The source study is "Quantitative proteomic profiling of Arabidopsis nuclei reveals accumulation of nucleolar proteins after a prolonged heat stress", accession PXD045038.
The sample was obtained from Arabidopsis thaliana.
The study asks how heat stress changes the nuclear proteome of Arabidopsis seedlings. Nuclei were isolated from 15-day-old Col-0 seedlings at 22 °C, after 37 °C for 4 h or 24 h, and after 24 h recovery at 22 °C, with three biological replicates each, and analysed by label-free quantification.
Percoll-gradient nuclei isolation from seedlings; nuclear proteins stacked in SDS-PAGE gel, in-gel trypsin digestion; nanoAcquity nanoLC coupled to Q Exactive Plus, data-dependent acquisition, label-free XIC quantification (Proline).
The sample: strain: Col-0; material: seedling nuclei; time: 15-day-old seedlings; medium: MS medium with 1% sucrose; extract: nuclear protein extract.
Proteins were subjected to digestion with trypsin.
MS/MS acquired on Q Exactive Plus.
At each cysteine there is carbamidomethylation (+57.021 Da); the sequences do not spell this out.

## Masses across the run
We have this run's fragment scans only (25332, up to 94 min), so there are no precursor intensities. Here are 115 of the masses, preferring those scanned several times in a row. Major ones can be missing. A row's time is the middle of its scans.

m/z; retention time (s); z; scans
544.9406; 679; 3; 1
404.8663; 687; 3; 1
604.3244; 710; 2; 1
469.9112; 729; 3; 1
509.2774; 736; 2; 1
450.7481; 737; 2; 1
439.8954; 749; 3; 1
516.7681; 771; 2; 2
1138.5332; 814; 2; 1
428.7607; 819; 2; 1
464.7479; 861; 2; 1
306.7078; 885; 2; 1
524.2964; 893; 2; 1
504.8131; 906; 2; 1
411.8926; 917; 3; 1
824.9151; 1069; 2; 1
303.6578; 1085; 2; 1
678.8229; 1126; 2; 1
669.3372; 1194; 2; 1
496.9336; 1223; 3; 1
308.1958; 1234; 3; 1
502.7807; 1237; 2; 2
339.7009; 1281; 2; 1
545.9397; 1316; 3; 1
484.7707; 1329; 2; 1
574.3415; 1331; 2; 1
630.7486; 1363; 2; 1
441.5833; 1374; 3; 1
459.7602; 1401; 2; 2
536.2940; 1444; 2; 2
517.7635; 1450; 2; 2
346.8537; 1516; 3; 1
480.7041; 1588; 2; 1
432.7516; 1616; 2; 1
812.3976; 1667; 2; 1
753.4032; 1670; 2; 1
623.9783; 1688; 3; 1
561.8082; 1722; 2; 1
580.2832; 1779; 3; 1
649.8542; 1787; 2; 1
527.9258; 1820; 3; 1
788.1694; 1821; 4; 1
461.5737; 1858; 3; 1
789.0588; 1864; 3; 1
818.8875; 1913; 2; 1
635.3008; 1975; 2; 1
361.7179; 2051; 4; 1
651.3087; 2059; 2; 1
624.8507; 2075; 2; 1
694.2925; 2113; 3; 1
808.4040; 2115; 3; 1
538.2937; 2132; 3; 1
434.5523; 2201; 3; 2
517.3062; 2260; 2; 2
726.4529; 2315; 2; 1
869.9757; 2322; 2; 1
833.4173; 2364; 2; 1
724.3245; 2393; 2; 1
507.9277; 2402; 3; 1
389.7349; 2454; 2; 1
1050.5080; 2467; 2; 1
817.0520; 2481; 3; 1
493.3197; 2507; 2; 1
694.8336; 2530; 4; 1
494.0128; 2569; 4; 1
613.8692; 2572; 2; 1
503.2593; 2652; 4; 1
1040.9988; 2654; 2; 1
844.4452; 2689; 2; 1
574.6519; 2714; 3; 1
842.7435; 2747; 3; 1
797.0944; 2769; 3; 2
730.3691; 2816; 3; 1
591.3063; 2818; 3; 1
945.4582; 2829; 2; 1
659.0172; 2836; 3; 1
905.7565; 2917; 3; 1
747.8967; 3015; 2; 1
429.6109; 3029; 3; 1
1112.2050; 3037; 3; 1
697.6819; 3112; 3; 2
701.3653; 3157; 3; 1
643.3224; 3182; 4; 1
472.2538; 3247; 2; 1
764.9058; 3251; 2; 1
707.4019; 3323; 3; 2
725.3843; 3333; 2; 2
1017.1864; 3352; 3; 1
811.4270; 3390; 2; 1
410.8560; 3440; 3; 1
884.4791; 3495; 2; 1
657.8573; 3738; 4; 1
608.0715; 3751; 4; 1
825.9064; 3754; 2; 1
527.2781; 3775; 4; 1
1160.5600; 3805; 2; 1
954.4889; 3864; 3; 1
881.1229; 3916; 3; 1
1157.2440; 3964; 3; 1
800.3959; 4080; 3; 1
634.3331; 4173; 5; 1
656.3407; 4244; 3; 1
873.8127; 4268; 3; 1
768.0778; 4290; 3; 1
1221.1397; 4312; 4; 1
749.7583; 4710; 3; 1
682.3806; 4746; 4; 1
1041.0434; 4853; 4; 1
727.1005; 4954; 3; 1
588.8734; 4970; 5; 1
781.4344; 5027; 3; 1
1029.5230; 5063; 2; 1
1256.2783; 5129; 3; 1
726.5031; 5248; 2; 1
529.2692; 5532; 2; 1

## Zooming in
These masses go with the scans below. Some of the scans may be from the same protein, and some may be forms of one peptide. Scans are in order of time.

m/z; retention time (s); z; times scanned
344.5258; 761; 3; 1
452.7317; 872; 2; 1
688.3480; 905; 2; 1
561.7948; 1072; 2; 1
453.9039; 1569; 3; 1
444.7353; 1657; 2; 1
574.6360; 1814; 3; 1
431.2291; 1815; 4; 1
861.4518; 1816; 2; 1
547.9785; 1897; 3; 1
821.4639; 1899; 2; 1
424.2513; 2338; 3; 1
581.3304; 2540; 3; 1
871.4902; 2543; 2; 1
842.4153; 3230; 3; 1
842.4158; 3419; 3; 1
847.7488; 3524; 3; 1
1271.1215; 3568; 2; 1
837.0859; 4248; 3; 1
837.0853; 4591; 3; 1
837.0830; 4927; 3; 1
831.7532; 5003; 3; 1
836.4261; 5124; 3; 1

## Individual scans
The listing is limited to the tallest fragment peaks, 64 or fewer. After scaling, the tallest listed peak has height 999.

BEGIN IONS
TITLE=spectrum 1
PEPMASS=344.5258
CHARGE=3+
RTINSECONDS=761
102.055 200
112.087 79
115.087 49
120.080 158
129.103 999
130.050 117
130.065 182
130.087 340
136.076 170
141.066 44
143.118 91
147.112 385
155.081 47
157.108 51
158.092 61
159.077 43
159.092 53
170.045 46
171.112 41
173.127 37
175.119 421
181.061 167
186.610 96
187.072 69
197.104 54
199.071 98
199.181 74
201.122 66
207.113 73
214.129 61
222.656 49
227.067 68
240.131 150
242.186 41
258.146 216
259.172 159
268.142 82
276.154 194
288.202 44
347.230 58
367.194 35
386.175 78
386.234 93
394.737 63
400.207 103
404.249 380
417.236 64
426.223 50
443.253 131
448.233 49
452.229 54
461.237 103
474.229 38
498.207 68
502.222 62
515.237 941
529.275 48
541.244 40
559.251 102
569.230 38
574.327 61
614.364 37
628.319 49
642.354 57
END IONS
ID: RGWDIKEK
P(correct): 99%
From: 23.6 kDa heat shock protein, mitochondrial (HSP23.6, Q96331)
Ion assignments: 129.103 y1-18; 515.237 b4; 147.112 y1; 404.249 y3; 130.087 y1-17; 258.146 y2-18; 102.055 E immonium; 276.154 y2; 259.172 y4^2+; 400.207 b3; 386.234 y3-18; 112.087 R-17 immonium; 498.207 b4-17; 214.129 b2; 197.104 b2-17; 159.092 W immonium; 628.319 b5

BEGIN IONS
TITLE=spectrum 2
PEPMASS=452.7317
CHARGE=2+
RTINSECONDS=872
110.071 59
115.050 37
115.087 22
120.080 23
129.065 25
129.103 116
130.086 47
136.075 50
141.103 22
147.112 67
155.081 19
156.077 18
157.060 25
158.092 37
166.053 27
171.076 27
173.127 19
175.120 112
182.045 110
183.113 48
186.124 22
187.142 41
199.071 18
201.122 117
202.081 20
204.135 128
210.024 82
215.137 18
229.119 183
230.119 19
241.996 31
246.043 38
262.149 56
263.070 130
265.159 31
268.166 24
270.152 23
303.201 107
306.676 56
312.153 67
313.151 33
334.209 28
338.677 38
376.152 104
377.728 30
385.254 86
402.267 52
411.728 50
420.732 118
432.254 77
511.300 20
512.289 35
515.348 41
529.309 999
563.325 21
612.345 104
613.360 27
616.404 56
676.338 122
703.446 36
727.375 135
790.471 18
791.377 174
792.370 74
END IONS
ID: IDM(+15.99)PGLSR
P(correct): 99%
From: 23.6 kDa heat shock protein, mitochondrial (HSP23.6, Q96331) (or a close relative)
Ion assignments: 529.309 y5; 229.119 b2; 791.377 y7; 727.375 y7-64; 263.070 internal DM(+15.99); 676.338 y6; 420.732 p-64^2+; 201.122 a2; 175.120 y1; 376.152 b3; 612.345 y6-64; 432.254 y4; 312.153 b3-64; 262.149 y2; 306.676 y6-64^2+; 338.677 y6^2+; 158.092 y1-17; 512.289 y5-17; 265.159 y5^2+; 268.166 internal PGL; 511.300 y5-18; 155.081 internal PG

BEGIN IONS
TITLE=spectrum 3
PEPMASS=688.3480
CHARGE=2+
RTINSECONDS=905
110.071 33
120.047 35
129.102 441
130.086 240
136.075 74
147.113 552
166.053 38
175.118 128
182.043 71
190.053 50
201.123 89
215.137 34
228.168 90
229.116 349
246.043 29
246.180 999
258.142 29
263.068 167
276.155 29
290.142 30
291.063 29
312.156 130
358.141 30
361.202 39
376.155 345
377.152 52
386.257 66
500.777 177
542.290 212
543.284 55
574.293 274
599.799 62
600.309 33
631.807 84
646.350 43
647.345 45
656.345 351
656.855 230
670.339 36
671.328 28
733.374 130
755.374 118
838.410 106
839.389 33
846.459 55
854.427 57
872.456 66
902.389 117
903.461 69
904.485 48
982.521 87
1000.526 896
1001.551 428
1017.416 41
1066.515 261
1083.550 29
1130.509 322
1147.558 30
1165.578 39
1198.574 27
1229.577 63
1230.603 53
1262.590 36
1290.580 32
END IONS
Relative to scan 2, this peptide measures about 471.23 Da heavier. The peaks in common include scan 2's b2 and b3. Shifted by that mass, divided by the ion's charge: scan 2's y1 to 646.350 (y5 here), y2 to 733.374 (y6 here), y5 to 1000.526 (y9 here), y5^2+ to 500.777 (y9^2+ here), y6 to 1147.558 (y10 here).
ID: IDM(+15.99)PGLSREDVK
P(correct): 99%
From: 23.6 kDa heat shock protein, mitochondrial (HSP23.6, Q96331) (or a close relative)
Ion assignments: 246.180 y2; 1000.526 y9; 147.113 y1; 129.102 y1-18; 656.345 p-64^2+; 229.116 b2; 376.155 b3; 1130.509 b10; 574.293 y10^2+; 1066.515 b10-64; 130.086 y1-17; 542.290 y10-64^2+; 500.777 y9^2+; 263.068 internal DM(+15.99); 733.374 y6; 312.156 b3-64; 228.168 y2-18; 201.123 a2; 982.521 y9-18; 631.807 y11^2+; 1229.577 b11; 599.799 y11-64^2+; 846.459 y7; 646.350 y5; 361.202 y3; 1165.578 b11-64; 1262.590 y11; 1147.558 y10; 358.141 b3-18; 258.142 internal GLS

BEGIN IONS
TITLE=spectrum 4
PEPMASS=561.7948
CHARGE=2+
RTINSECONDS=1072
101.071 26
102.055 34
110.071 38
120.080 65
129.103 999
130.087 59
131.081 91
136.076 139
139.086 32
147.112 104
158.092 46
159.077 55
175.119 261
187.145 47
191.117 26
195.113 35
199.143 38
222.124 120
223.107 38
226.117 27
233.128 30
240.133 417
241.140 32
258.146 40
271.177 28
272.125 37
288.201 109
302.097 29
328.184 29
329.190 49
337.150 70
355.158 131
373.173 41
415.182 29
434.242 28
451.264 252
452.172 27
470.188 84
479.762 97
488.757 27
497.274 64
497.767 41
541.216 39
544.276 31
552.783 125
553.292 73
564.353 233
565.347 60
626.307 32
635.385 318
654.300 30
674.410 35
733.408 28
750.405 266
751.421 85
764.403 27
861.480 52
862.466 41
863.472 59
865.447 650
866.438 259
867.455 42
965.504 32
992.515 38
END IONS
ID: EKDDALYLR
P(correct): 99%
From: 23.6 kDa heat shock protein, mitochondrial (HSP23.6, Q96331)
Ion assignments: 865.447 y7; 240.133 b2-18; 635.385 y5; 750.405 y6; 175.119 y1; 451.264 y3; 564.353 y4; 136.076 Y immonium; 355.158 b3-18; 552.783 p-18^2+; 288.201 y2; 470.188 b4-18; 497.274 y8^2+; 158.092 y1-17; 373.173 b3; 258.146 b2; 541.216 b5-18; 102.055 a1; 654.300 b6-18; 415.182 internal DDAL; 302.097 internal DDA; 271.177 y2-17; 434.242 y3-17; 488.757 y8-17^2+

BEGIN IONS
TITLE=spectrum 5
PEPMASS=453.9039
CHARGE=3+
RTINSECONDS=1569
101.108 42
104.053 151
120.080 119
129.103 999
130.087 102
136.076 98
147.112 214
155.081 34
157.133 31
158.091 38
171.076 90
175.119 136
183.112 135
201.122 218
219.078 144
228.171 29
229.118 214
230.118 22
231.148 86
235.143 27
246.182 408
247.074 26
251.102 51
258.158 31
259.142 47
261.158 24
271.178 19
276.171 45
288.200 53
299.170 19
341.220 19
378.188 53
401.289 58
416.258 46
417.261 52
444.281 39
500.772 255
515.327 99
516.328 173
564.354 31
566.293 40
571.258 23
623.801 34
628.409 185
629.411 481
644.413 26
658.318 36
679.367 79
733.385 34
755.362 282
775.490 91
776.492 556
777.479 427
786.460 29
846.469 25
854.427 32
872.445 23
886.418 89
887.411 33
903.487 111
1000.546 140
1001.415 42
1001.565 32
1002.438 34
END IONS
Against scan 3, the neutral mass is about 15.99 Da lighter. The peaks in common include that scan's b2, y1, y2, y6, y7, y9 and y9^2+. Shifted by that mass, divided by the ion's charge: scan 3's y10^2+ to 566.293, y11^2+ to 623.801.
ID: IDMPGLSREDVK
P(correct): 99%
From: 23.6 kDa heat shock protein, mitochondrial (HSP23.6, Q96331) (or a close relative)
Ion assignments: 129.103 y1-18; 246.182 y2; 500.772 y9^2+; 201.122 a2; 229.118 b2; 147.112 y1; 104.053 M immonium; 1000.546 y9; 903.487 y8; 130.087 y1-17; 101.108 K immonium; 566.293 y10^2+; 733.385 y6; 623.801 y11^2+; 228.171 y2-18; 846.469 y7

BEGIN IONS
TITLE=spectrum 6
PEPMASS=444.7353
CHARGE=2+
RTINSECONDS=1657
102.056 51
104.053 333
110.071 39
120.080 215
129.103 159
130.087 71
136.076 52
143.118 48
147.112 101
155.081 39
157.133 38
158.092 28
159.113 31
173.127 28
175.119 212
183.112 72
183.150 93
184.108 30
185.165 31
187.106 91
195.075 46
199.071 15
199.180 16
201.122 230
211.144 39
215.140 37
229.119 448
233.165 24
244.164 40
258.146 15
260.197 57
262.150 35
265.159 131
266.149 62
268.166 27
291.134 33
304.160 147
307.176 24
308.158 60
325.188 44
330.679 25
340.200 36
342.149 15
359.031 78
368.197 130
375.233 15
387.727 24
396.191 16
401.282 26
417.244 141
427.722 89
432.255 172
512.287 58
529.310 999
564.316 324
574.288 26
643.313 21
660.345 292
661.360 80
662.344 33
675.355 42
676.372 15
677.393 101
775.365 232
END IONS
Against scan 2, this peptide measures about 15.99 Da lighter. The peaks in common include scan 2's b2, y1, y2, y4, y5 and y5^2+. Shifted by that mass, divided by the ion's charge: scan 2's y6 to 660.345, y6^2+ to 330.679.
ID: IDMPGLSR
P(correct): 99%
From: 23.6 kDa heat shock protein, mitochondrial (HSP23.6, Q96331) (or a close relative)
Ion assignments: 529.310 y5; 229.119 b2; 104.053 M immonium; 660.345 y6; 775.365 y7; 201.122 a2; 175.119 y1; 432.255 y4; 265.159 y5^2+; 512.287 y5-17; 155.081 internal PG; 262.150 y2; 158.092 y1-17; 268.166 internal PGL; 330.679 y6^2+; 643.313 y6-17; 375.233 y3; 258.146 internal GLS; 342.149 b3-18
Further peaks fit a co-eluting peptide: NPIFLER/2 at m/z 444.75, with 304.160 y2; 325.188 b3; 417.244 y3; 564.316 y4; 677.393 y5

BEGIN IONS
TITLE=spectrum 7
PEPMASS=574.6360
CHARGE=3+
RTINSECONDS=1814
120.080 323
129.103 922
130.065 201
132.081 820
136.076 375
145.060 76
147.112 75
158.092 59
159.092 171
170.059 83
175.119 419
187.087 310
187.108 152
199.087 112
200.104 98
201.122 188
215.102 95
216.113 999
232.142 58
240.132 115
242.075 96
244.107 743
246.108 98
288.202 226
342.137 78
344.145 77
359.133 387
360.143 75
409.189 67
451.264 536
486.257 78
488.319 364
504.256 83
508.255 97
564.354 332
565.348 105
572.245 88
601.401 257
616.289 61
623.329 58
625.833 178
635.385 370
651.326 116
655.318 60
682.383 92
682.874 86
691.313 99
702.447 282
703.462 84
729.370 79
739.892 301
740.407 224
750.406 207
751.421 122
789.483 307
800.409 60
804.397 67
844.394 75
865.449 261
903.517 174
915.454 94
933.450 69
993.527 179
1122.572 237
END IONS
Against scan 4, this peptide measures about 599.31 Da heavier. Recurring here: scan 4's y1, y2, y3, y4, y5, y6 and y7.
ID: GWDIKEKDDALYLR
P(correct): 99%
From: 23.6 kDa heat shock protein, mitochondrial (HSP23.6, Q96331)
Ion assignments: 216.113 a2; 244.107 b2; 451.264 y3; 175.119 y1; 359.133 b3; 136.076 Y immonium; 635.385 y5; 564.354 y4; 739.892 y12^2+; 865.449 y7; 1122.572 y9; 288.202 y2; 750.406 y6; 993.527 y8; 625.833 y10^2+; 159.092 W immonium; 682.383 y11^2+; 729.370 b6; 486.257 internal DIKE; 158.092 y1-17

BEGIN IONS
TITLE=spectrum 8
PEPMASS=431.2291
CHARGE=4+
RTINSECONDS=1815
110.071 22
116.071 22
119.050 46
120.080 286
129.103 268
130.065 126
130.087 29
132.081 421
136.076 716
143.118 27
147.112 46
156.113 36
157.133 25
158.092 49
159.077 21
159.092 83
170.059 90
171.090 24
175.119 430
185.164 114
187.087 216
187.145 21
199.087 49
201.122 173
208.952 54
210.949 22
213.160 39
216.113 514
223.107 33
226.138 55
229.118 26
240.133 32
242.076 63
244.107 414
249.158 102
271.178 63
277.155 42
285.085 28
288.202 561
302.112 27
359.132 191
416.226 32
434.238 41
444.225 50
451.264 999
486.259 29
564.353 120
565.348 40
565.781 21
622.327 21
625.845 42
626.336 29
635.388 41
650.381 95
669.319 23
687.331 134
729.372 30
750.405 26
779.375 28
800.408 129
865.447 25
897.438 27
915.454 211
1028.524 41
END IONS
Same neutral mass as scan 7, at another charge and at about the same time. Recurring here: scan 7's y1, y2, y3, y4, y5, y6, y7 and y10^2+.
ID: GWDIKEKDDALYLR
P(correct): 99%
From: 23.6 kDa heat shock protein, mitochondrial (HSP23.6, Q96331)
Ion assignments: 451.264 y3; 136.076 Y immonium; 288.202 y2; 216.113 a2; 175.119 y1; 244.107 b2; 359.132 b3; 201.122 internal DI-28; 564.353 y4; 249.158 internal LY-28; 159.092 W immonium; 271.178 y2-17; 226.138 y3^2+; 158.092 y1-17; 277.155 internal LY; 625.845 y10^2+; 635.388 y5; 434.238 y3-17; 486.259 internal DIKE; 302.112 internal WD; 229.118 internal DI; 750.405 y6; 865.447 y7

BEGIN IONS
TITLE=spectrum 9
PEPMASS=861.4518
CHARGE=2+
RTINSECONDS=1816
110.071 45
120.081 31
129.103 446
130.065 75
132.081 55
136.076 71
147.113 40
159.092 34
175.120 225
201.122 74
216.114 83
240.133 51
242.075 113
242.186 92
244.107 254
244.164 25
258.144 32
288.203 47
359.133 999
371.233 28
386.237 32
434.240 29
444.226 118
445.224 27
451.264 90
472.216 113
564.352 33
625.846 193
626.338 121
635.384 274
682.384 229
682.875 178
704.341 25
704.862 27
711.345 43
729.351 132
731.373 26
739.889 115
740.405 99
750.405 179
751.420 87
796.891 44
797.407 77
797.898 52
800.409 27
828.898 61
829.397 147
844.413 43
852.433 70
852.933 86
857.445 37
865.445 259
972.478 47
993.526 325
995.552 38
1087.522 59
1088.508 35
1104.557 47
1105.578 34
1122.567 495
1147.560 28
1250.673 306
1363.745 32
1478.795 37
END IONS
Same neutral mass as scan 8, at another charge and at about the same time. Shared peaks include that scan's y1, y2, y3, y4, y5, y6, y7 and y10^2+.
ID: GWDIKEKDDALYLR
P(correct): 99%
From: 23.6 kDa heat shock protein, mitochondrial (HSP23.6, Q96331)
Ion assignments: 359.133 b3; 1122.567 y9; 993.526 y8; 1250.673 y10; 635.384 y5; 865.445 y7; 244.107 b2; 682.384 y11^2+; 175.120 y1; 625.846 y10^2+; 750.405 y6; 729.351 b6; 739.889 y12^2+; 472.216 b4; 242.186 internal IK; 451.264 y3; 852.933 p-17^2+; 216.114 a2; 136.076 Y immonium; 852.433 p-18^2+; 1087.522 b9; 240.133 internal KE-18; 1104.557 y9-18; 972.478 b8; 288.203 y2; 711.345 b6-18; 1478.795 y12; 857.445 b7; 159.092 W immonium; 564.352 y4; 1363.745 y11; 386.237 internal KEK; 258.144 internal KE; 434.240 y3-17; 731.373 y12-17^2+

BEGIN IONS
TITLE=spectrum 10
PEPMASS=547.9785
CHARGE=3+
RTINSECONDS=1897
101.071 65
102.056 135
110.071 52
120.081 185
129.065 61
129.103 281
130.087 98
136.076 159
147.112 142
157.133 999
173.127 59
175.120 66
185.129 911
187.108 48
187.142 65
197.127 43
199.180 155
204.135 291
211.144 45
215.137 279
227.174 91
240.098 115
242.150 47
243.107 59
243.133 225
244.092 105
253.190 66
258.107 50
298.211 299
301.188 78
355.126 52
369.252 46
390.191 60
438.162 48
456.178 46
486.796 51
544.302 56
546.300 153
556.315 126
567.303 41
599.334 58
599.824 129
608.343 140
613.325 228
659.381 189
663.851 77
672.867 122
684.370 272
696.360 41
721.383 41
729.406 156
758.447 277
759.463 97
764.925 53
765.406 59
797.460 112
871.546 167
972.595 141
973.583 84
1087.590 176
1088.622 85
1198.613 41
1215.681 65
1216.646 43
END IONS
ID: LALEQDTLVIRGEGK
P(correct): 99%
From: 23.6 kDa heat shock protein, mitochondrial (HSP23.6, Q96331)
Ion assignments: 157.133 a2; 185.129 b2; 298.211 b3; 204.135 y2; 129.103 y1-18; 758.447 y7; 243.133 internal LE; 659.381 y6; 1087.590 y10; 871.546 y8; 729.406 y13^2+; 546.300 y5; 147.112 y1; 972.595 y9; 608.343 y11^2+; 102.056 E immonium; 599.824 y11-17^2+; 672.867 y12^2+; 240.098 internal EQ-18; 244.092 internal QD; 130.087 y1-17; 663.851 y12-18^2+; 1215.681 y11; 101.071 Q immonium; 390.191 y4; 599.334 y11-18^2+; 544.302 y10^2+; 764.925 y14^2+; 486.796 y9^2+; 258.107 internal EQ; 187.108 y2-17

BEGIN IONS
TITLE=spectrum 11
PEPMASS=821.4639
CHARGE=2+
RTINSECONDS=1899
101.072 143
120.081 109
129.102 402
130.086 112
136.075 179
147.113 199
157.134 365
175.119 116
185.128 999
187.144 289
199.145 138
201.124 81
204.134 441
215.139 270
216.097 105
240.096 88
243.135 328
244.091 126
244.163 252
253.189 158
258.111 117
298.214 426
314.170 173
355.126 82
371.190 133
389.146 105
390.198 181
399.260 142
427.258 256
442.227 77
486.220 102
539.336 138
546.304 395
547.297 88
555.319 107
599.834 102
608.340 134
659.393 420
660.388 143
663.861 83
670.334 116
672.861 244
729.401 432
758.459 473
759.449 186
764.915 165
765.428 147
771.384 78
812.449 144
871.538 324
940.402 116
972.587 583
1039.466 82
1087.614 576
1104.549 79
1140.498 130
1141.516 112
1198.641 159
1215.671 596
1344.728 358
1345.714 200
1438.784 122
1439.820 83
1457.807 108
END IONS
Same neutral mass as scan 10, at another charge and at about the same time. Recurring here: scan 10's y8, y9, y10, y11, y11^2+, y12^2+, y13^2+ and y14^2+.
ID: LALEQDTLVIRGEGK
P(correct): 99%
From: 23.6 kDa heat shock protein, mitochondrial (HSP23.6, Q96331)
Ion assignments: 185.128 b2; 1215.671 y11; 972.587 y9; 1087.614 y10; 758.459 y7; 204.134 y2; 729.401 y13^2+; 298.214 b3; 659.393 y6; 129.102 y1-18; 546.304 y5; 157.134 a2; 1344.728 y12; 243.135 internal LE; 871.538 y8; 187.144 internal TL-28; 215.139 internal TL; 427.258 b4; 672.861 y12^2+; 147.113 y1; 390.198 y4; 314.170 internal ALE; 764.915 y14^2+; 1198.641 y11-17; 812.449 p-18^2+; 101.072 Q immonium; 399.260 a4; 608.340 y11^2+; 244.091 internal QD; 1438.784 b13; 258.111 internal EQ; 670.334 b6; 130.086 y1-17; 1457.807 y13; 555.319 b5; 216.097 internal QD-28; 486.220 internal LEQD; 599.834 y11-17^2+; 663.861 y12-18^2+; 771.384 b7

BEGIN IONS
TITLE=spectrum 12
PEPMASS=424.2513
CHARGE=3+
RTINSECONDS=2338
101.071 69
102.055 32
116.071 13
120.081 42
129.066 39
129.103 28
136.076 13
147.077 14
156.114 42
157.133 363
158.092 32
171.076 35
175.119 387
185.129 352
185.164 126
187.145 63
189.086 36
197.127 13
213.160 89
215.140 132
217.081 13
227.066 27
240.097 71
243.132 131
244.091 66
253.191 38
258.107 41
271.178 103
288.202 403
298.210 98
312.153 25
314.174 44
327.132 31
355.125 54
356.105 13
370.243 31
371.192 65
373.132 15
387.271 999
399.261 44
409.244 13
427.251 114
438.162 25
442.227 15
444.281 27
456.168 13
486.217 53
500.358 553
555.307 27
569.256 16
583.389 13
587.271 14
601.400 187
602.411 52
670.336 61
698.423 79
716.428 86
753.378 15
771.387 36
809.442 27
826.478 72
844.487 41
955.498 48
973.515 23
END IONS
Against scan 11, the neutral mass is about 371.18 Da lighter. Recurring here: that scan's b2, b3, b4, b5, b6 and b7. Shifted by that mass: that scan's y5 to 175.119 (y1 here), y7 to 387.271 (y3 here), y8 to 500.358 (y4 here), y9 to 601.400 (y5 here), y10 to 716.428 (y6 here).
ID: LALEQDTLVIR
P(correct): 99%
From: 23.6 kDa heat shock protein, mitochondrial (HSP23.6, Q96331)
Ion assignments: 387.271 y3; 500.358 y4; 288.202 y2; 175.119 y1; 157.133 a2; 185.129 b2; 601.400 y5; 215.140 internal TL; 243.132 internal LE; 185.164 internal LV-28; 427.251 b4; 271.178 y2-17; 298.210 b3; 213.160 internal LV; 716.428 y6; 698.423 y6-18; 826.478 y7-18; 240.097 internal EQ-18; 101.071 Q immonium; 244.091 internal QD; 371.192 internal LEQ; 187.145 internal TL-28; 670.336 b6; 355.125 internal EQD-18; 486.217 internal LEQD; 399.261 a4; 258.107 internal EQ; 844.487 y7; 189.086 internal DT-28; 771.387 b7; 102.055 E immonium; 158.092 y1-17; 370.243 y3-17; 555.307 b5; 973.515 y8; 753.378 b7-18; 373.132 internal EQD; 442.227 internal ALEQ; 583.389 y5-18; 217.081 internal DT; 197.127 internal TL-18; 409.244 b4-18

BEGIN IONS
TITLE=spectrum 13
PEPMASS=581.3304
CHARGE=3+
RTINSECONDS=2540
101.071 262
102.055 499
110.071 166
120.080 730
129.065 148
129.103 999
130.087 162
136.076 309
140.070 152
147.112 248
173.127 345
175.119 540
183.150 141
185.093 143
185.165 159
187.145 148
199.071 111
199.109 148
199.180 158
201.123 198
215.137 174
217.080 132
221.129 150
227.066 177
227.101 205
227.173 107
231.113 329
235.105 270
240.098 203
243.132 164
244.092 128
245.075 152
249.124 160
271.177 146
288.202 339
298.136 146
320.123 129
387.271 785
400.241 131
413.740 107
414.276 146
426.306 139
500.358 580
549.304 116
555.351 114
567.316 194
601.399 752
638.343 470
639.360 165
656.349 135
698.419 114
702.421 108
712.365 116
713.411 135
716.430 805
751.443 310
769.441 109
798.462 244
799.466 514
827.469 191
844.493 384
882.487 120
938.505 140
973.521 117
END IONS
Against scan 12, this peptide measures about 471.24 Da heavier. Recurring here: scan 12's y1, y2, y3, y4, y5, y6, y7 and y8. Shifted by that mass: that scan's b3 to 769.441 (b7 here).
ID: EDVKLALEQDTLVIR
P(correct): 99%
From: 23.6 kDa heat shock protein, mitochondrial (HSP23.6, Q96331)
Ion assignments: 716.430 y6; 387.271 y3; 601.399 y5; 500.358 y4; 175.119 y1; 102.055 a1; 638.343 b6-18; 844.493 y7; 288.202 y2; 751.443 b7-18; 101.071 Q immonium; 798.462 y14-17^2+; 567.316 b5-18; 827.469 y7-17; 227.066 b2-18; 215.137 internal TL; 243.132 internal LE; 245.075 b2; 187.145 internal TL-28; 271.177 y2-17; 426.306 internal KLAL; 656.349 b6; 217.080 a2; 244.092 internal QD; 973.521 y8; 698.419 y6-18; 769.441 b7; 413.740 y7-18^2+

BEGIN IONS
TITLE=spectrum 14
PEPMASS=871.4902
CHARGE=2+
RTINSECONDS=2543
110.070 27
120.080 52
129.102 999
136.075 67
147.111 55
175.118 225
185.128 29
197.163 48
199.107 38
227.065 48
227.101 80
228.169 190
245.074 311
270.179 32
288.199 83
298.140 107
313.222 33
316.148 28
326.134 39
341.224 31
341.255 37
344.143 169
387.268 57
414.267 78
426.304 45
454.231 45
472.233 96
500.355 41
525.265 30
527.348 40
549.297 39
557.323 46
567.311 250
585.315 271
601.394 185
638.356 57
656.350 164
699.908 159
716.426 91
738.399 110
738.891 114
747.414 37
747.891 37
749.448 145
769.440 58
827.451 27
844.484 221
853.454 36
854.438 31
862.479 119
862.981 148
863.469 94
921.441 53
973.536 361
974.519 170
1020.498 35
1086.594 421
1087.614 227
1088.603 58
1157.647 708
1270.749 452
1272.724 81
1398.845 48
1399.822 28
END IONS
The same neutral mass as scan 13, in a different charge state and at about the same time. Shared peaks include that scan's y1, y2, y3, y4, y5, y6, y7 and y8.
ID: EDVKLALEQDTLVIR
P(correct): 99%
From: 23.6 kDa heat shock protein, mitochondrial (HSP23.6, Q96331)
Ion assignments: 1157.647 y10; 1270.749 y11; 1086.594 y9; 973.536 y8; 245.074 b2; 585.315 b5; 567.311 b5-18; 175.118 y1; 844.484 y7; 228.169 internal VK; 601.394 y5; 344.143 b3; 656.350 b6; 699.908 y12^2+; 862.981 p-17^2+; 749.448 y13^2+; 862.479 p-18^2+; 472.233 b4; 716.426 y6; 288.199 y2; 769.440 b7; 638.356 b6-18; 387.268 y3; 227.065 b2-18; 1398.845 y12; 557.323 a5; 426.304 internal KLAL; 454.231 b4-18; 500.355 y4; 326.134 b3-18; 341.255 internal VKL; 313.222 internal KLA; 185.128 internal LA; 316.148 a3; 827.451 y7-17

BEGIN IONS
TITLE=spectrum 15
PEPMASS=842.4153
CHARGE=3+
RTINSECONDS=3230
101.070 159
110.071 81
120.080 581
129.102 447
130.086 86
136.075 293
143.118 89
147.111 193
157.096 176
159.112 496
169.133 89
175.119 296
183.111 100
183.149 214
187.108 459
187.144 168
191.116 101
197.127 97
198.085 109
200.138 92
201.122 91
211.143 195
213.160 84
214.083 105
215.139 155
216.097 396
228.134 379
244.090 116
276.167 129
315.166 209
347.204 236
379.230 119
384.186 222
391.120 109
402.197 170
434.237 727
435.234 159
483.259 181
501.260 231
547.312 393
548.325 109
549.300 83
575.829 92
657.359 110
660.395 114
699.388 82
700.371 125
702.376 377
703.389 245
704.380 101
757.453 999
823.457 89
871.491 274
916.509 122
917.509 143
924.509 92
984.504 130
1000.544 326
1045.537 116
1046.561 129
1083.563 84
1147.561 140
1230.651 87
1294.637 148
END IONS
ID: SVSQVLNLM(+15.99)DQFM(+15.99)ENPLLSATR
P(correct): 98%
From: 23.6 kDa heat shock protein, mitochondrial (HSP23.6, Q96331)
Ion assignments: 757.453 y7; 434.237 y4; 120.080 F immonium; 159.112 a2; 187.108 b2; 216.097 internal SQ; 547.312 y5; 228.134 internal QV; 1000.544 y9; 175.119 y1; 871.491 y8; 347.204 y3; 501.260 b5; 384.186 b4-18; 183.149 internal PL-28; 315.166 internal VSQ; 211.143 internal PL; 483.259 b5-18; 402.197 b4; 101.070 Q immonium; 1294.637 y11; 1147.561 y10; 276.167 y2; 379.230 y7^2+; 244.090 internal DQ; 660.395 y6; 198.085 internal SQ-18; 183.111 internal LS-18; 200.138 internal QV-28; 924.509 b9-64; 201.122 internal LS; 823.457 b8-18; 213.160 internal VL

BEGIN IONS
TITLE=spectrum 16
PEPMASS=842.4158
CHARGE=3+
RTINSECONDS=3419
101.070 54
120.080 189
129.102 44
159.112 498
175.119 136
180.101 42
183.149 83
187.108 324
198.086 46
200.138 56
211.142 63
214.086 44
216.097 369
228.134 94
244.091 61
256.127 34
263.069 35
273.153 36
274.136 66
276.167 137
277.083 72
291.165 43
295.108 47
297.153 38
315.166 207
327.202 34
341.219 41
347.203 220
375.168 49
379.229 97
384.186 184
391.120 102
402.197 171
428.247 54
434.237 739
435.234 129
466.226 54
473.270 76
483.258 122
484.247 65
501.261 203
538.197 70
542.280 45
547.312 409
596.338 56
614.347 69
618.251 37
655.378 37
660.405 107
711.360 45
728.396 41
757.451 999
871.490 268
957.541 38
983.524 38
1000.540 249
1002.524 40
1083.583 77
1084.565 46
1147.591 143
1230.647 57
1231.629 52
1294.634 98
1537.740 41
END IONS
Same precursor as scan 15, but 3 min later. Recurring here: scan 15's y4, y5, y6, y7, y7^2+, y8, y9 and y11.
ID: SVSQVLNLM(+15.99)DQFM(+15.99)ENPLLSATR
P(correct): 99%
From: 23.6 kDa heat shock protein, mitochondrial (HSP23.6, Q96331)
Ion assignments: 757.451 y7; 434.237 y4; 159.112 a2; 547.312 y5; 216.097 internal SQ; 187.108 b2; 871.490 y8; 1000.540 y9; 347.203 y3; 315.166 internal VSQ; 501.261 b5; 120.080 F immonium; 384.186 b4-18; 402.197 b4; 1147.591 y10; 276.167 y2; 175.119 y1; 483.258 b5-18; 660.405 y6; 1294.634 y11; 379.229 y7^2+; 228.134 internal QV; 183.149 internal PL-28; 1083.583 y10-64; 473.270 a5; 277.083 internal M(+15.99)E; 538.197 internal M(+15.99)DQF; 614.347 b6; 274.136 b3; 484.247 b5-17; 211.142 internal PL; 244.091 internal DQ; 1230.647 y11-64; 200.138 internal QV-28; 596.338 b6-18; 101.070 Q immonium; 428.247 internal SQVL; 375.168 internal NLM(+15.99); 198.086 internal SQ-18; 711.360 b7-17; 728.396 b7; 1537.740 y13; 341.219 internal QVL; 983.524 y9-17; 297.153 internal VSQ-18; 263.069 internal M(+15.99)D; 256.127 b3-18; 327.202 internal VLN

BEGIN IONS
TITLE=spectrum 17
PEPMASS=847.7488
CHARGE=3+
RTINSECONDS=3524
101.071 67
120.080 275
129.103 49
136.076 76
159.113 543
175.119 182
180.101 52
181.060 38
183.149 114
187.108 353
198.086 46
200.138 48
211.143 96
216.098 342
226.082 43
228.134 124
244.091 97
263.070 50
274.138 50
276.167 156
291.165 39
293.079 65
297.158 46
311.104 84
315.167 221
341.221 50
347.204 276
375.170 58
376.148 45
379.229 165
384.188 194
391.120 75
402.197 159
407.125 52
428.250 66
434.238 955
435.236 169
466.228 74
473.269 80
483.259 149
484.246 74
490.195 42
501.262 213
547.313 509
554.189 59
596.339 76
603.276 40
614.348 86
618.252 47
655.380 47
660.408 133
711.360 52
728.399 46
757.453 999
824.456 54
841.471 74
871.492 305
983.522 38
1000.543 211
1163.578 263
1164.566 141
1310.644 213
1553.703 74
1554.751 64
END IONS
Relative to scan 16, this peptide measures about 16.00 Da heavier. Shared peaks include that scan's y3, y4, y5, y6, y7, y7^2+, y8 and y9. Moved by the same mass: that scan's y10 to 1163.578, y11 to 1310.644.
ID: SVSQVLNLM(+15.99)DQFM(+31.99)ENPLLSATR
P(correct): 90%
From: 23.6 kDa heat shock protein, mitochondrial (HSP23.6, Q96331)
Ion assignments: 757.453 y7; 434.238 y4; 159.113 a2; 547.313 y5; 187.108 b2; 216.098 internal SQ; 871.492 y8; 347.204 y3; 120.080 F immonium; 1163.578 y10; 315.167 internal VSQ; 1310.644 y11; 501.262 b5; 1000.543 y9; 384.188 b4-18; 175.119 y1; 379.229 y7^2+; 402.197 b4; 276.167 y2; 483.259 b5-18; 660.408 y6; 228.134 internal QV; 183.149 internal PL-28; 244.091 internal DQ; 211.143 internal PL; 614.348 b6; 311.104 internal FM(+31.99); 473.269 a5; 596.339 b6-18; 841.471 b8; 484.246 b5-17; 1553.703 y13; 101.071 Q immonium; 428.250 internal SQVL; 293.079 internal M(+31.99)E; 554.189 internal DQFM(+31.99); 375.170 internal NLM(+15.99); 824.456 b8-17; 711.360 b7-17; 407.125 internal M(+31.99)EN; 263.070 internal M(+15.99)D; 341.221 internal QVL; 274.138 b3; 200.138 internal QV-28; 728.399 b7; 198.086 internal SQ-18; 297.158 internal VSQ-18; 490.195 internal NLM(+15.99)D; 983.522 y9-17

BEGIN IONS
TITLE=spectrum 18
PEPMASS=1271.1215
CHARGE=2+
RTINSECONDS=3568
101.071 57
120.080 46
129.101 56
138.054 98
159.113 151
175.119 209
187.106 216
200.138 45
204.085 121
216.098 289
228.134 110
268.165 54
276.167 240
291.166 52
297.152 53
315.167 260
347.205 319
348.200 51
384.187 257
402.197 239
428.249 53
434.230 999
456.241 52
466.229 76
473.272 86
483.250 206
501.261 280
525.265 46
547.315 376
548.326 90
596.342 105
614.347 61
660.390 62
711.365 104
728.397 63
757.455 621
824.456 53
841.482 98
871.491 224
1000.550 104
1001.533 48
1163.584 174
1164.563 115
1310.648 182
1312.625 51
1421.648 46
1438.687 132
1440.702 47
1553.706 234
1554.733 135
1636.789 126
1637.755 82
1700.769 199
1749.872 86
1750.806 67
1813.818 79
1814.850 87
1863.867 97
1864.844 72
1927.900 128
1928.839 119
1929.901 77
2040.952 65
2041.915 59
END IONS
Same neutral mass as scan 17, at another charge. Recurring here: scan 17's y4, y5, y7, y8, y9, y10, y11 and y13.
ID: SVSQVLNLM(+15.99)DQFM(+31.99)ENPLLSATR
P(correct): 90%
From: 23.6 kDa heat shock protein, mitochondrial (HSP23.6, Q96331)
Ion assignments: 434.230 y4; 757.455 y7; 547.315 y5; 347.205 y3; 216.098 internal SQ; 501.261 b5; 315.167 internal VSQ; 384.187 b4-18; 276.167 y2; 402.197 b4; 1553.706 y13; 871.491 y8; 187.106 b2; 175.119 y1; 483.250 b5-18; 1700.769 y14; 1310.648 y11; 1163.584 y10; 159.113 a2; 1438.687 y12; 1927.900 y16; 228.134 internal QV; 596.342 b6-18; 711.365 b7-17; 1000.550 y9; 841.482 b8; 473.272 a5; 1813.818 y15; 1864.844 b16-17; 2040.952 y17; 728.397 b7; 614.347 b6; 101.071 Q immonium; 297.152 internal VSQ-18; 824.456 b8-17; 428.249 internal SQVL; 1421.648 y12-17; 120.080 F immonium; 200.138 internal QV-28

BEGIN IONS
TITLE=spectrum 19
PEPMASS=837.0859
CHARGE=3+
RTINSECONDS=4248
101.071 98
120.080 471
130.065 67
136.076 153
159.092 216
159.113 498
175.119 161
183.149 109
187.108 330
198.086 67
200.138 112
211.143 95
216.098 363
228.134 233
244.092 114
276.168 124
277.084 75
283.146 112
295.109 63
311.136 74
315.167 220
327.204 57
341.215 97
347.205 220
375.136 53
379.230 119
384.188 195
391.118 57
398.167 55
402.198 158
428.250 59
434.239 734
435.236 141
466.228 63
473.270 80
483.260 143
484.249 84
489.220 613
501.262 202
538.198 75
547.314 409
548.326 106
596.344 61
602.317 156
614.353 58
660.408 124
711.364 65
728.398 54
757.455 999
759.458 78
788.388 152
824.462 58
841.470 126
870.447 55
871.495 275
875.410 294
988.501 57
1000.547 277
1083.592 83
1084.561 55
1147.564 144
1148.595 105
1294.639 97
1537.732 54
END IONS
Against scan 15, the neutral mass is about 15.99 Da lighter. The peaks in common include scan 15's y5, y6, y7, y7^2+, y8, y9, y10 and y11.
ID: SVSQVLNLMDQFM(+15.99)ENPLLSATR
P(correct): 98%
From: 23.6 kDa heat shock protein, mitochondrial (HSP23.6, Q96331)
Ion assignments: 757.455 y7; 434.239 y4; 159.113 a2; 120.080 F immonium; 547.314 y5; 216.098 internal SQ; 187.108 b2; 1000.547 y9; 871.495 y8; 228.134 internal QV; 315.167 internal VSQ; 347.205 y3; 501.262 b5; 384.188 b4-18; 175.119 y1; 402.198 b4; 1147.564 y10; 483.260 b5-18; 841.470 b8; 660.408 y6; 276.168 y2; 379.230 y7^2+; 244.092 internal DQ; 200.138 internal QV-28; 183.149 internal PL-28; 101.071 Q immonium; 1294.639 y11; 211.143 internal PL; 484.249 b5-17; 473.270 a5; 538.198 internal DQFM(+15.99); 277.084 internal M(+15.99)E; 198.086 internal SQ-18; 711.364 b7-17; 295.109 internal FM(+15.99); 596.344 b6-18; 428.250 internal SQVL; 824.462 b8-17; 614.353 b6; 327.204 internal VLN; 728.398 b7; 1537.732 y13; 375.136 internal MDQ

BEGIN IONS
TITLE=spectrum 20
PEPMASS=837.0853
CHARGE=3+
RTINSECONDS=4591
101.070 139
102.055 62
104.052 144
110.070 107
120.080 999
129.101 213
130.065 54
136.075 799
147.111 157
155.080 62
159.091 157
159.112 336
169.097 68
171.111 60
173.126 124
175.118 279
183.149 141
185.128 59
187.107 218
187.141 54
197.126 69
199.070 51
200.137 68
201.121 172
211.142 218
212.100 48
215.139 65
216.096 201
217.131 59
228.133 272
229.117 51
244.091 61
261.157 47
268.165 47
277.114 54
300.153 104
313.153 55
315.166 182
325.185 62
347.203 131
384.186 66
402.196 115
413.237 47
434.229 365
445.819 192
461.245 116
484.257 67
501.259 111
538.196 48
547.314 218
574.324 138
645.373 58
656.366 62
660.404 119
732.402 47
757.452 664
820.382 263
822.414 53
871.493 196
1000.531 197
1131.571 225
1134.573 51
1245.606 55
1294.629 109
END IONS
Same precursor as scan 19, but 6 min later. A modification may sit on another residue here, which would move the fragments between the two sites. Recurring here: scan 19's y1, y3, y4, y5, y6, y7, y8 and y9.
ID: SVSQVLNLM(+15.99)DQFMENPLLSATR
P(correct): 85%
Could also be: SVSQVLNLMDQFM(+15.99)ENPLLSATR, probability 15%
From: 23.6 kDa heat shock protein, mitochondrial (HSP23.6, Q96331)
Ion assignments under the best match: 120.080 F immonium; 757.452 y7; 434.229 y4; 159.112 a2; 175.118 y1; 228.133 internal QV; 1131.571 y10; 211.142 internal PL; 187.107 b2; 547.314 y5; 216.096 internal SQ; 1000.531 y9; 871.493 y8; 315.166 internal VSQ; 201.121 internal LS; 104.052 M immonium; 183.149 internal PL-28; 101.070 Q immonium; 347.203 y3; 173.126 internal LS-28; 660.404 y6; 402.196 b4; 501.259 b5; 200.137 internal QV-28; 169.097 b2-18; 384.186 b4-18; 325.185 internal NPL; 102.055 E immonium; 244.091 internal DQ; 212.100 internal NP; 538.196 internal M(+15.99)DQF

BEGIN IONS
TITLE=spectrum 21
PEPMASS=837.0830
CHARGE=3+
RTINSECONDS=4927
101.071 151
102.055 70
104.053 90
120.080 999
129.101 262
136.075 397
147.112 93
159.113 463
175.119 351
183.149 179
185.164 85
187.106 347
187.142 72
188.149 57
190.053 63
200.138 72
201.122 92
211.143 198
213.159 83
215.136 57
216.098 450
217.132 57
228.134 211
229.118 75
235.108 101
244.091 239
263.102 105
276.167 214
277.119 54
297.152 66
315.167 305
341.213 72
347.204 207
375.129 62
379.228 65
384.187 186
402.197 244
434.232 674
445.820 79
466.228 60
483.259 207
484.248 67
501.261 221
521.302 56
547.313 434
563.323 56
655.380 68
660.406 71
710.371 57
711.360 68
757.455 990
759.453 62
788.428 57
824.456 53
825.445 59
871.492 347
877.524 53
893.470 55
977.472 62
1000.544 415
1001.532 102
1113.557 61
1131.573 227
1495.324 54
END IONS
The same precursor as scan 20, but 6 min later. Shared peaks include scan 20's y3, y4, y5, y6, y7, y8, y9 and y10.
ID: SVSQVLNLM(+15.99)DQFMENPLLSATR
P(correct): 95%
From: 23.6 kDa heat shock protein, mitochondrial (HSP23.6, Q96331)
Ion assignments: 120.080 F immonium; 757.455 y7; 434.232 y4; 159.113 a2; 216.098 internal SQ; 547.313 y5; 1000.544 y9; 175.119 y1; 187.106 b2; 871.492 y8; 315.167 internal VSQ; 402.197 b4; 244.091 internal DQ; 1131.573 y10; 501.261 b5; 276.167 y2; 228.134 internal QV; 483.259 b5-18; 347.204 y3; 211.143 internal PL; 384.187 b4-18; 183.149 internal PL-28; 101.071 Q immonium; 201.122 internal LS; 104.053 M immonium; 185.164 internal VL-28; 213.159 internal VL; 200.138 internal QV-28; 341.213 internal QVL; 660.406 y6; 102.055 E immonium; 711.360 b7-17; 484.248 b5-17; 297.152 internal VSQ-18; 379.228 y7^2+; 375.129 internal MEN; 1113.557 y10-18; 710.371 b7-18; 824.456 b8-17

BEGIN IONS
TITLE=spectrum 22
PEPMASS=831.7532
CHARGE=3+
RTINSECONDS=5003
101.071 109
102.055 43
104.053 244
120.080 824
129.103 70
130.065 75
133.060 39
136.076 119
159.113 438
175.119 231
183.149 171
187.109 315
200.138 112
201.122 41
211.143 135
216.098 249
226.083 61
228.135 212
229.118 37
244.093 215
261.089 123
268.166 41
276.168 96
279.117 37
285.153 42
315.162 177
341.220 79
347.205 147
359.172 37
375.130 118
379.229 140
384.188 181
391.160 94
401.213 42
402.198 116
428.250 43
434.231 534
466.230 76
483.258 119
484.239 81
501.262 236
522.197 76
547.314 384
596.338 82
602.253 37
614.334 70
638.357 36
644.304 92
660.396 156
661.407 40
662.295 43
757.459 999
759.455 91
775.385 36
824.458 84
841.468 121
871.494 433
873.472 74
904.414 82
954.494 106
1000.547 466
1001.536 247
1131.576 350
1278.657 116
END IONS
Against scan 21, this peptide measures about 15.99 Da lighter. The peaks in common include scan 21's y4, y5, y6, y7, y7^2+, y8, y9 and y10.
ID: SVSQVLNLMDQFMENPLLSATR
P(correct): 99%
From: 23.6 kDa heat shock protein, mitochondrial (HSP23.6, Q96331)
Ion assignments: 757.459 y7; 120.080 F immonium; 434.231 y4; 1000.547 y9; 159.113 a2; 871.494 y8; 547.314 y5; 1131.576 y10; 187.109 b2; 216.098 internal SQ; 104.053 M immonium; 501.262 b5; 175.119 y1; 244.093 internal DQ; 228.135 internal QV; 384.188 b4-18; 183.149 internal PL-28; 660.396 y6; 347.205 y3; 379.229 y7^2+; 211.143 internal PL; 261.089 internal ME; 841.468 b8; 483.258 b5-18; 375.130 internal MDQ; 1278.657 y11; 402.198 b4; 200.138 internal QV-28; 101.071 Q immonium; 954.494 b9-18; 276.168 y2; 391.160 internal DQF; 824.458 b8-17; 596.338 b6-18; 484.239 b5-17; 522.197 internal MDQF; 102.055 E immonium; 428.250 internal SQVL; 201.122 internal LS; 359.172 internal NLM; 279.117 internal FM

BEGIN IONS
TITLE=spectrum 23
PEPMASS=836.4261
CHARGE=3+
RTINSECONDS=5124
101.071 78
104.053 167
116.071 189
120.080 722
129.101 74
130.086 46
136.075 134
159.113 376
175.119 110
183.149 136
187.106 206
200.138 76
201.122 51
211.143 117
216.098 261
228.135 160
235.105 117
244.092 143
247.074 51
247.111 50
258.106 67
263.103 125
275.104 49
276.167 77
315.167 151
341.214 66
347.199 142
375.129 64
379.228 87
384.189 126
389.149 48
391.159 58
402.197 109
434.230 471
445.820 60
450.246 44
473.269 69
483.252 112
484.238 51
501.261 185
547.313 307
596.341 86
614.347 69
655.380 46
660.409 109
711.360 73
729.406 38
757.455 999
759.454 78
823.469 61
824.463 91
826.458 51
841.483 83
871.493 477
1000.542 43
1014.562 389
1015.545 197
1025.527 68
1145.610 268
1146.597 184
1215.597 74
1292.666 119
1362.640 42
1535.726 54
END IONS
Against scan 22, the neutral mass is about 14.02 Da heavier. The peaks in common include that scan's y2, y3, y4, y5, y6, y7, y7^2+ and y8. Shifted by that mass: that scan's y9 to 1014.562, y10 to 1145.610, y11 to 1292.666.
ID: SVSQVLNLMDQFME(+14.02)NPLLSATR
P(correct): 90%
From: 23.6 kDa heat shock protein, mitochondrial (HSP23.6, Q96331)
Ion assignments: 757.455 y7; 120.080 F immonium; 871.493 y8; 434.230 y4; 1014.562 y9; 159.113 a2; 547.313 y5; 1145.610 y10; 216.098 internal SQ; 187.106 b2; 501.261 b5; 104.053 M immonium; 228.135 internal QV; 315.167 internal VSQ; 244.092 internal DQ; 347.199 y3; 183.149 internal PL-28; 384.189 b4-18; 1292.666 y11; 211.143 internal PL; 483.252 b5-18; 175.119 y1; 402.197 b4; 660.409 y6; 824.463 b8-17; 379.228 y7^2+; 596.341 b6-18; 841.483 b8; 101.071 Q immonium; 276.167 y2; 200.138 internal QV-28; 1215.597 b11; 711.360 b7-17; 473.269 a5; 614.347 b6; 258.106 internal E(+14.02)N; 341.214 internal QVL; 375.129 internal MDQ; 823.469 b8-18; 391.159 internal DQF; 1535.726 y13; 484.238 b5-17; 201.122 internal LS; 247.074 internal MD; 247.111 internal ME(+14.02)-28; 275.104 internal ME(+14.02); 389.149 internal ME(+14.02)N; 1362.640 b12

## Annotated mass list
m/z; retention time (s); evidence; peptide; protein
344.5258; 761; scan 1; RGWDIKEK; HSP23.6
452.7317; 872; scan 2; IDM(+15.99)PGLSR; HSP23.6 (or a close relative)
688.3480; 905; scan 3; IDM(+15.99)PGLSREDVK; HSP23.6 (or a close relative)
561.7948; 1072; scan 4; EKDDALYLR; HSP23.6
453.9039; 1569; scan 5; IDMPGLSREDVK; HSP23.6 (or a close relative)
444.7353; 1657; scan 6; IDMPGLSR; HSP23.6 (or a close relative)
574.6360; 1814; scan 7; GWDIKEKDDALYLR; HSP23.6
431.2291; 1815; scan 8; GWDIKEKDDALYLR; HSP23.6
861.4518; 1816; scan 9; GWDIKEKDDALYLR; HSP23.6
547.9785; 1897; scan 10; LALEQDTLVIRGEGK; HSP23.6
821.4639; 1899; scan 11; LALEQDTLVIRGEGK; HSP23.6
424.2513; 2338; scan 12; LALEQDTLVIR; HSP23.6
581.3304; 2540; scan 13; EDVKLALEQDTLVIR; HSP23.6
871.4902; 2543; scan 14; EDVKLALEQDTLVIR; HSP23.6
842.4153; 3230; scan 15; SVSQVLNLM(+15.99)DQFM(+15.99)ENPLLSATR; HSP23.6
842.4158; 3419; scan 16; SVSQVLNLM(+15.99)DQFM(+15.99)ENPLLSATR; HSP23.6
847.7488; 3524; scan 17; SVSQVLNLM(+15.99)DQFM(+31.99)ENPLLSATR; HSP23.6
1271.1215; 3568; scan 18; SVSQVLNLM(+15.99)DQFM(+31.99)ENPLLSATR; HSP23.6
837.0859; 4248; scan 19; SVSQVLNLMDQFM(+15.99)ENPLLSATR; HSP23.6
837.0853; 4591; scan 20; SVSQVLNLM(+15.99)DQFMENPLLSATR (site uncertain); HSP23.6
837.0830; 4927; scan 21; SVSQVLNLM(+15.99)DQFMENPLLSATR; HSP23.6
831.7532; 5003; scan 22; SVSQVLNLMDQFMENPLLSATR; HSP23.6
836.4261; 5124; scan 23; SVSQVLNLMDQFME(+14.02)NPLLSATR; HSP23.6

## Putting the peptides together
- Scans 1, 2, 3, 4, 5, 6, 7, 8, 9, 10, 11, 12, 13, 14, 15, 16, 17, 18, 19, 20, 21, 22 and 23: 9 peptides of 23.6 kDa heat shock protein, mitochondrial (HSP23.6, Q96331). These scans cover residues 77-98 and 107-148 of its 210 residues. 2 of the peptides could also come from a close relative.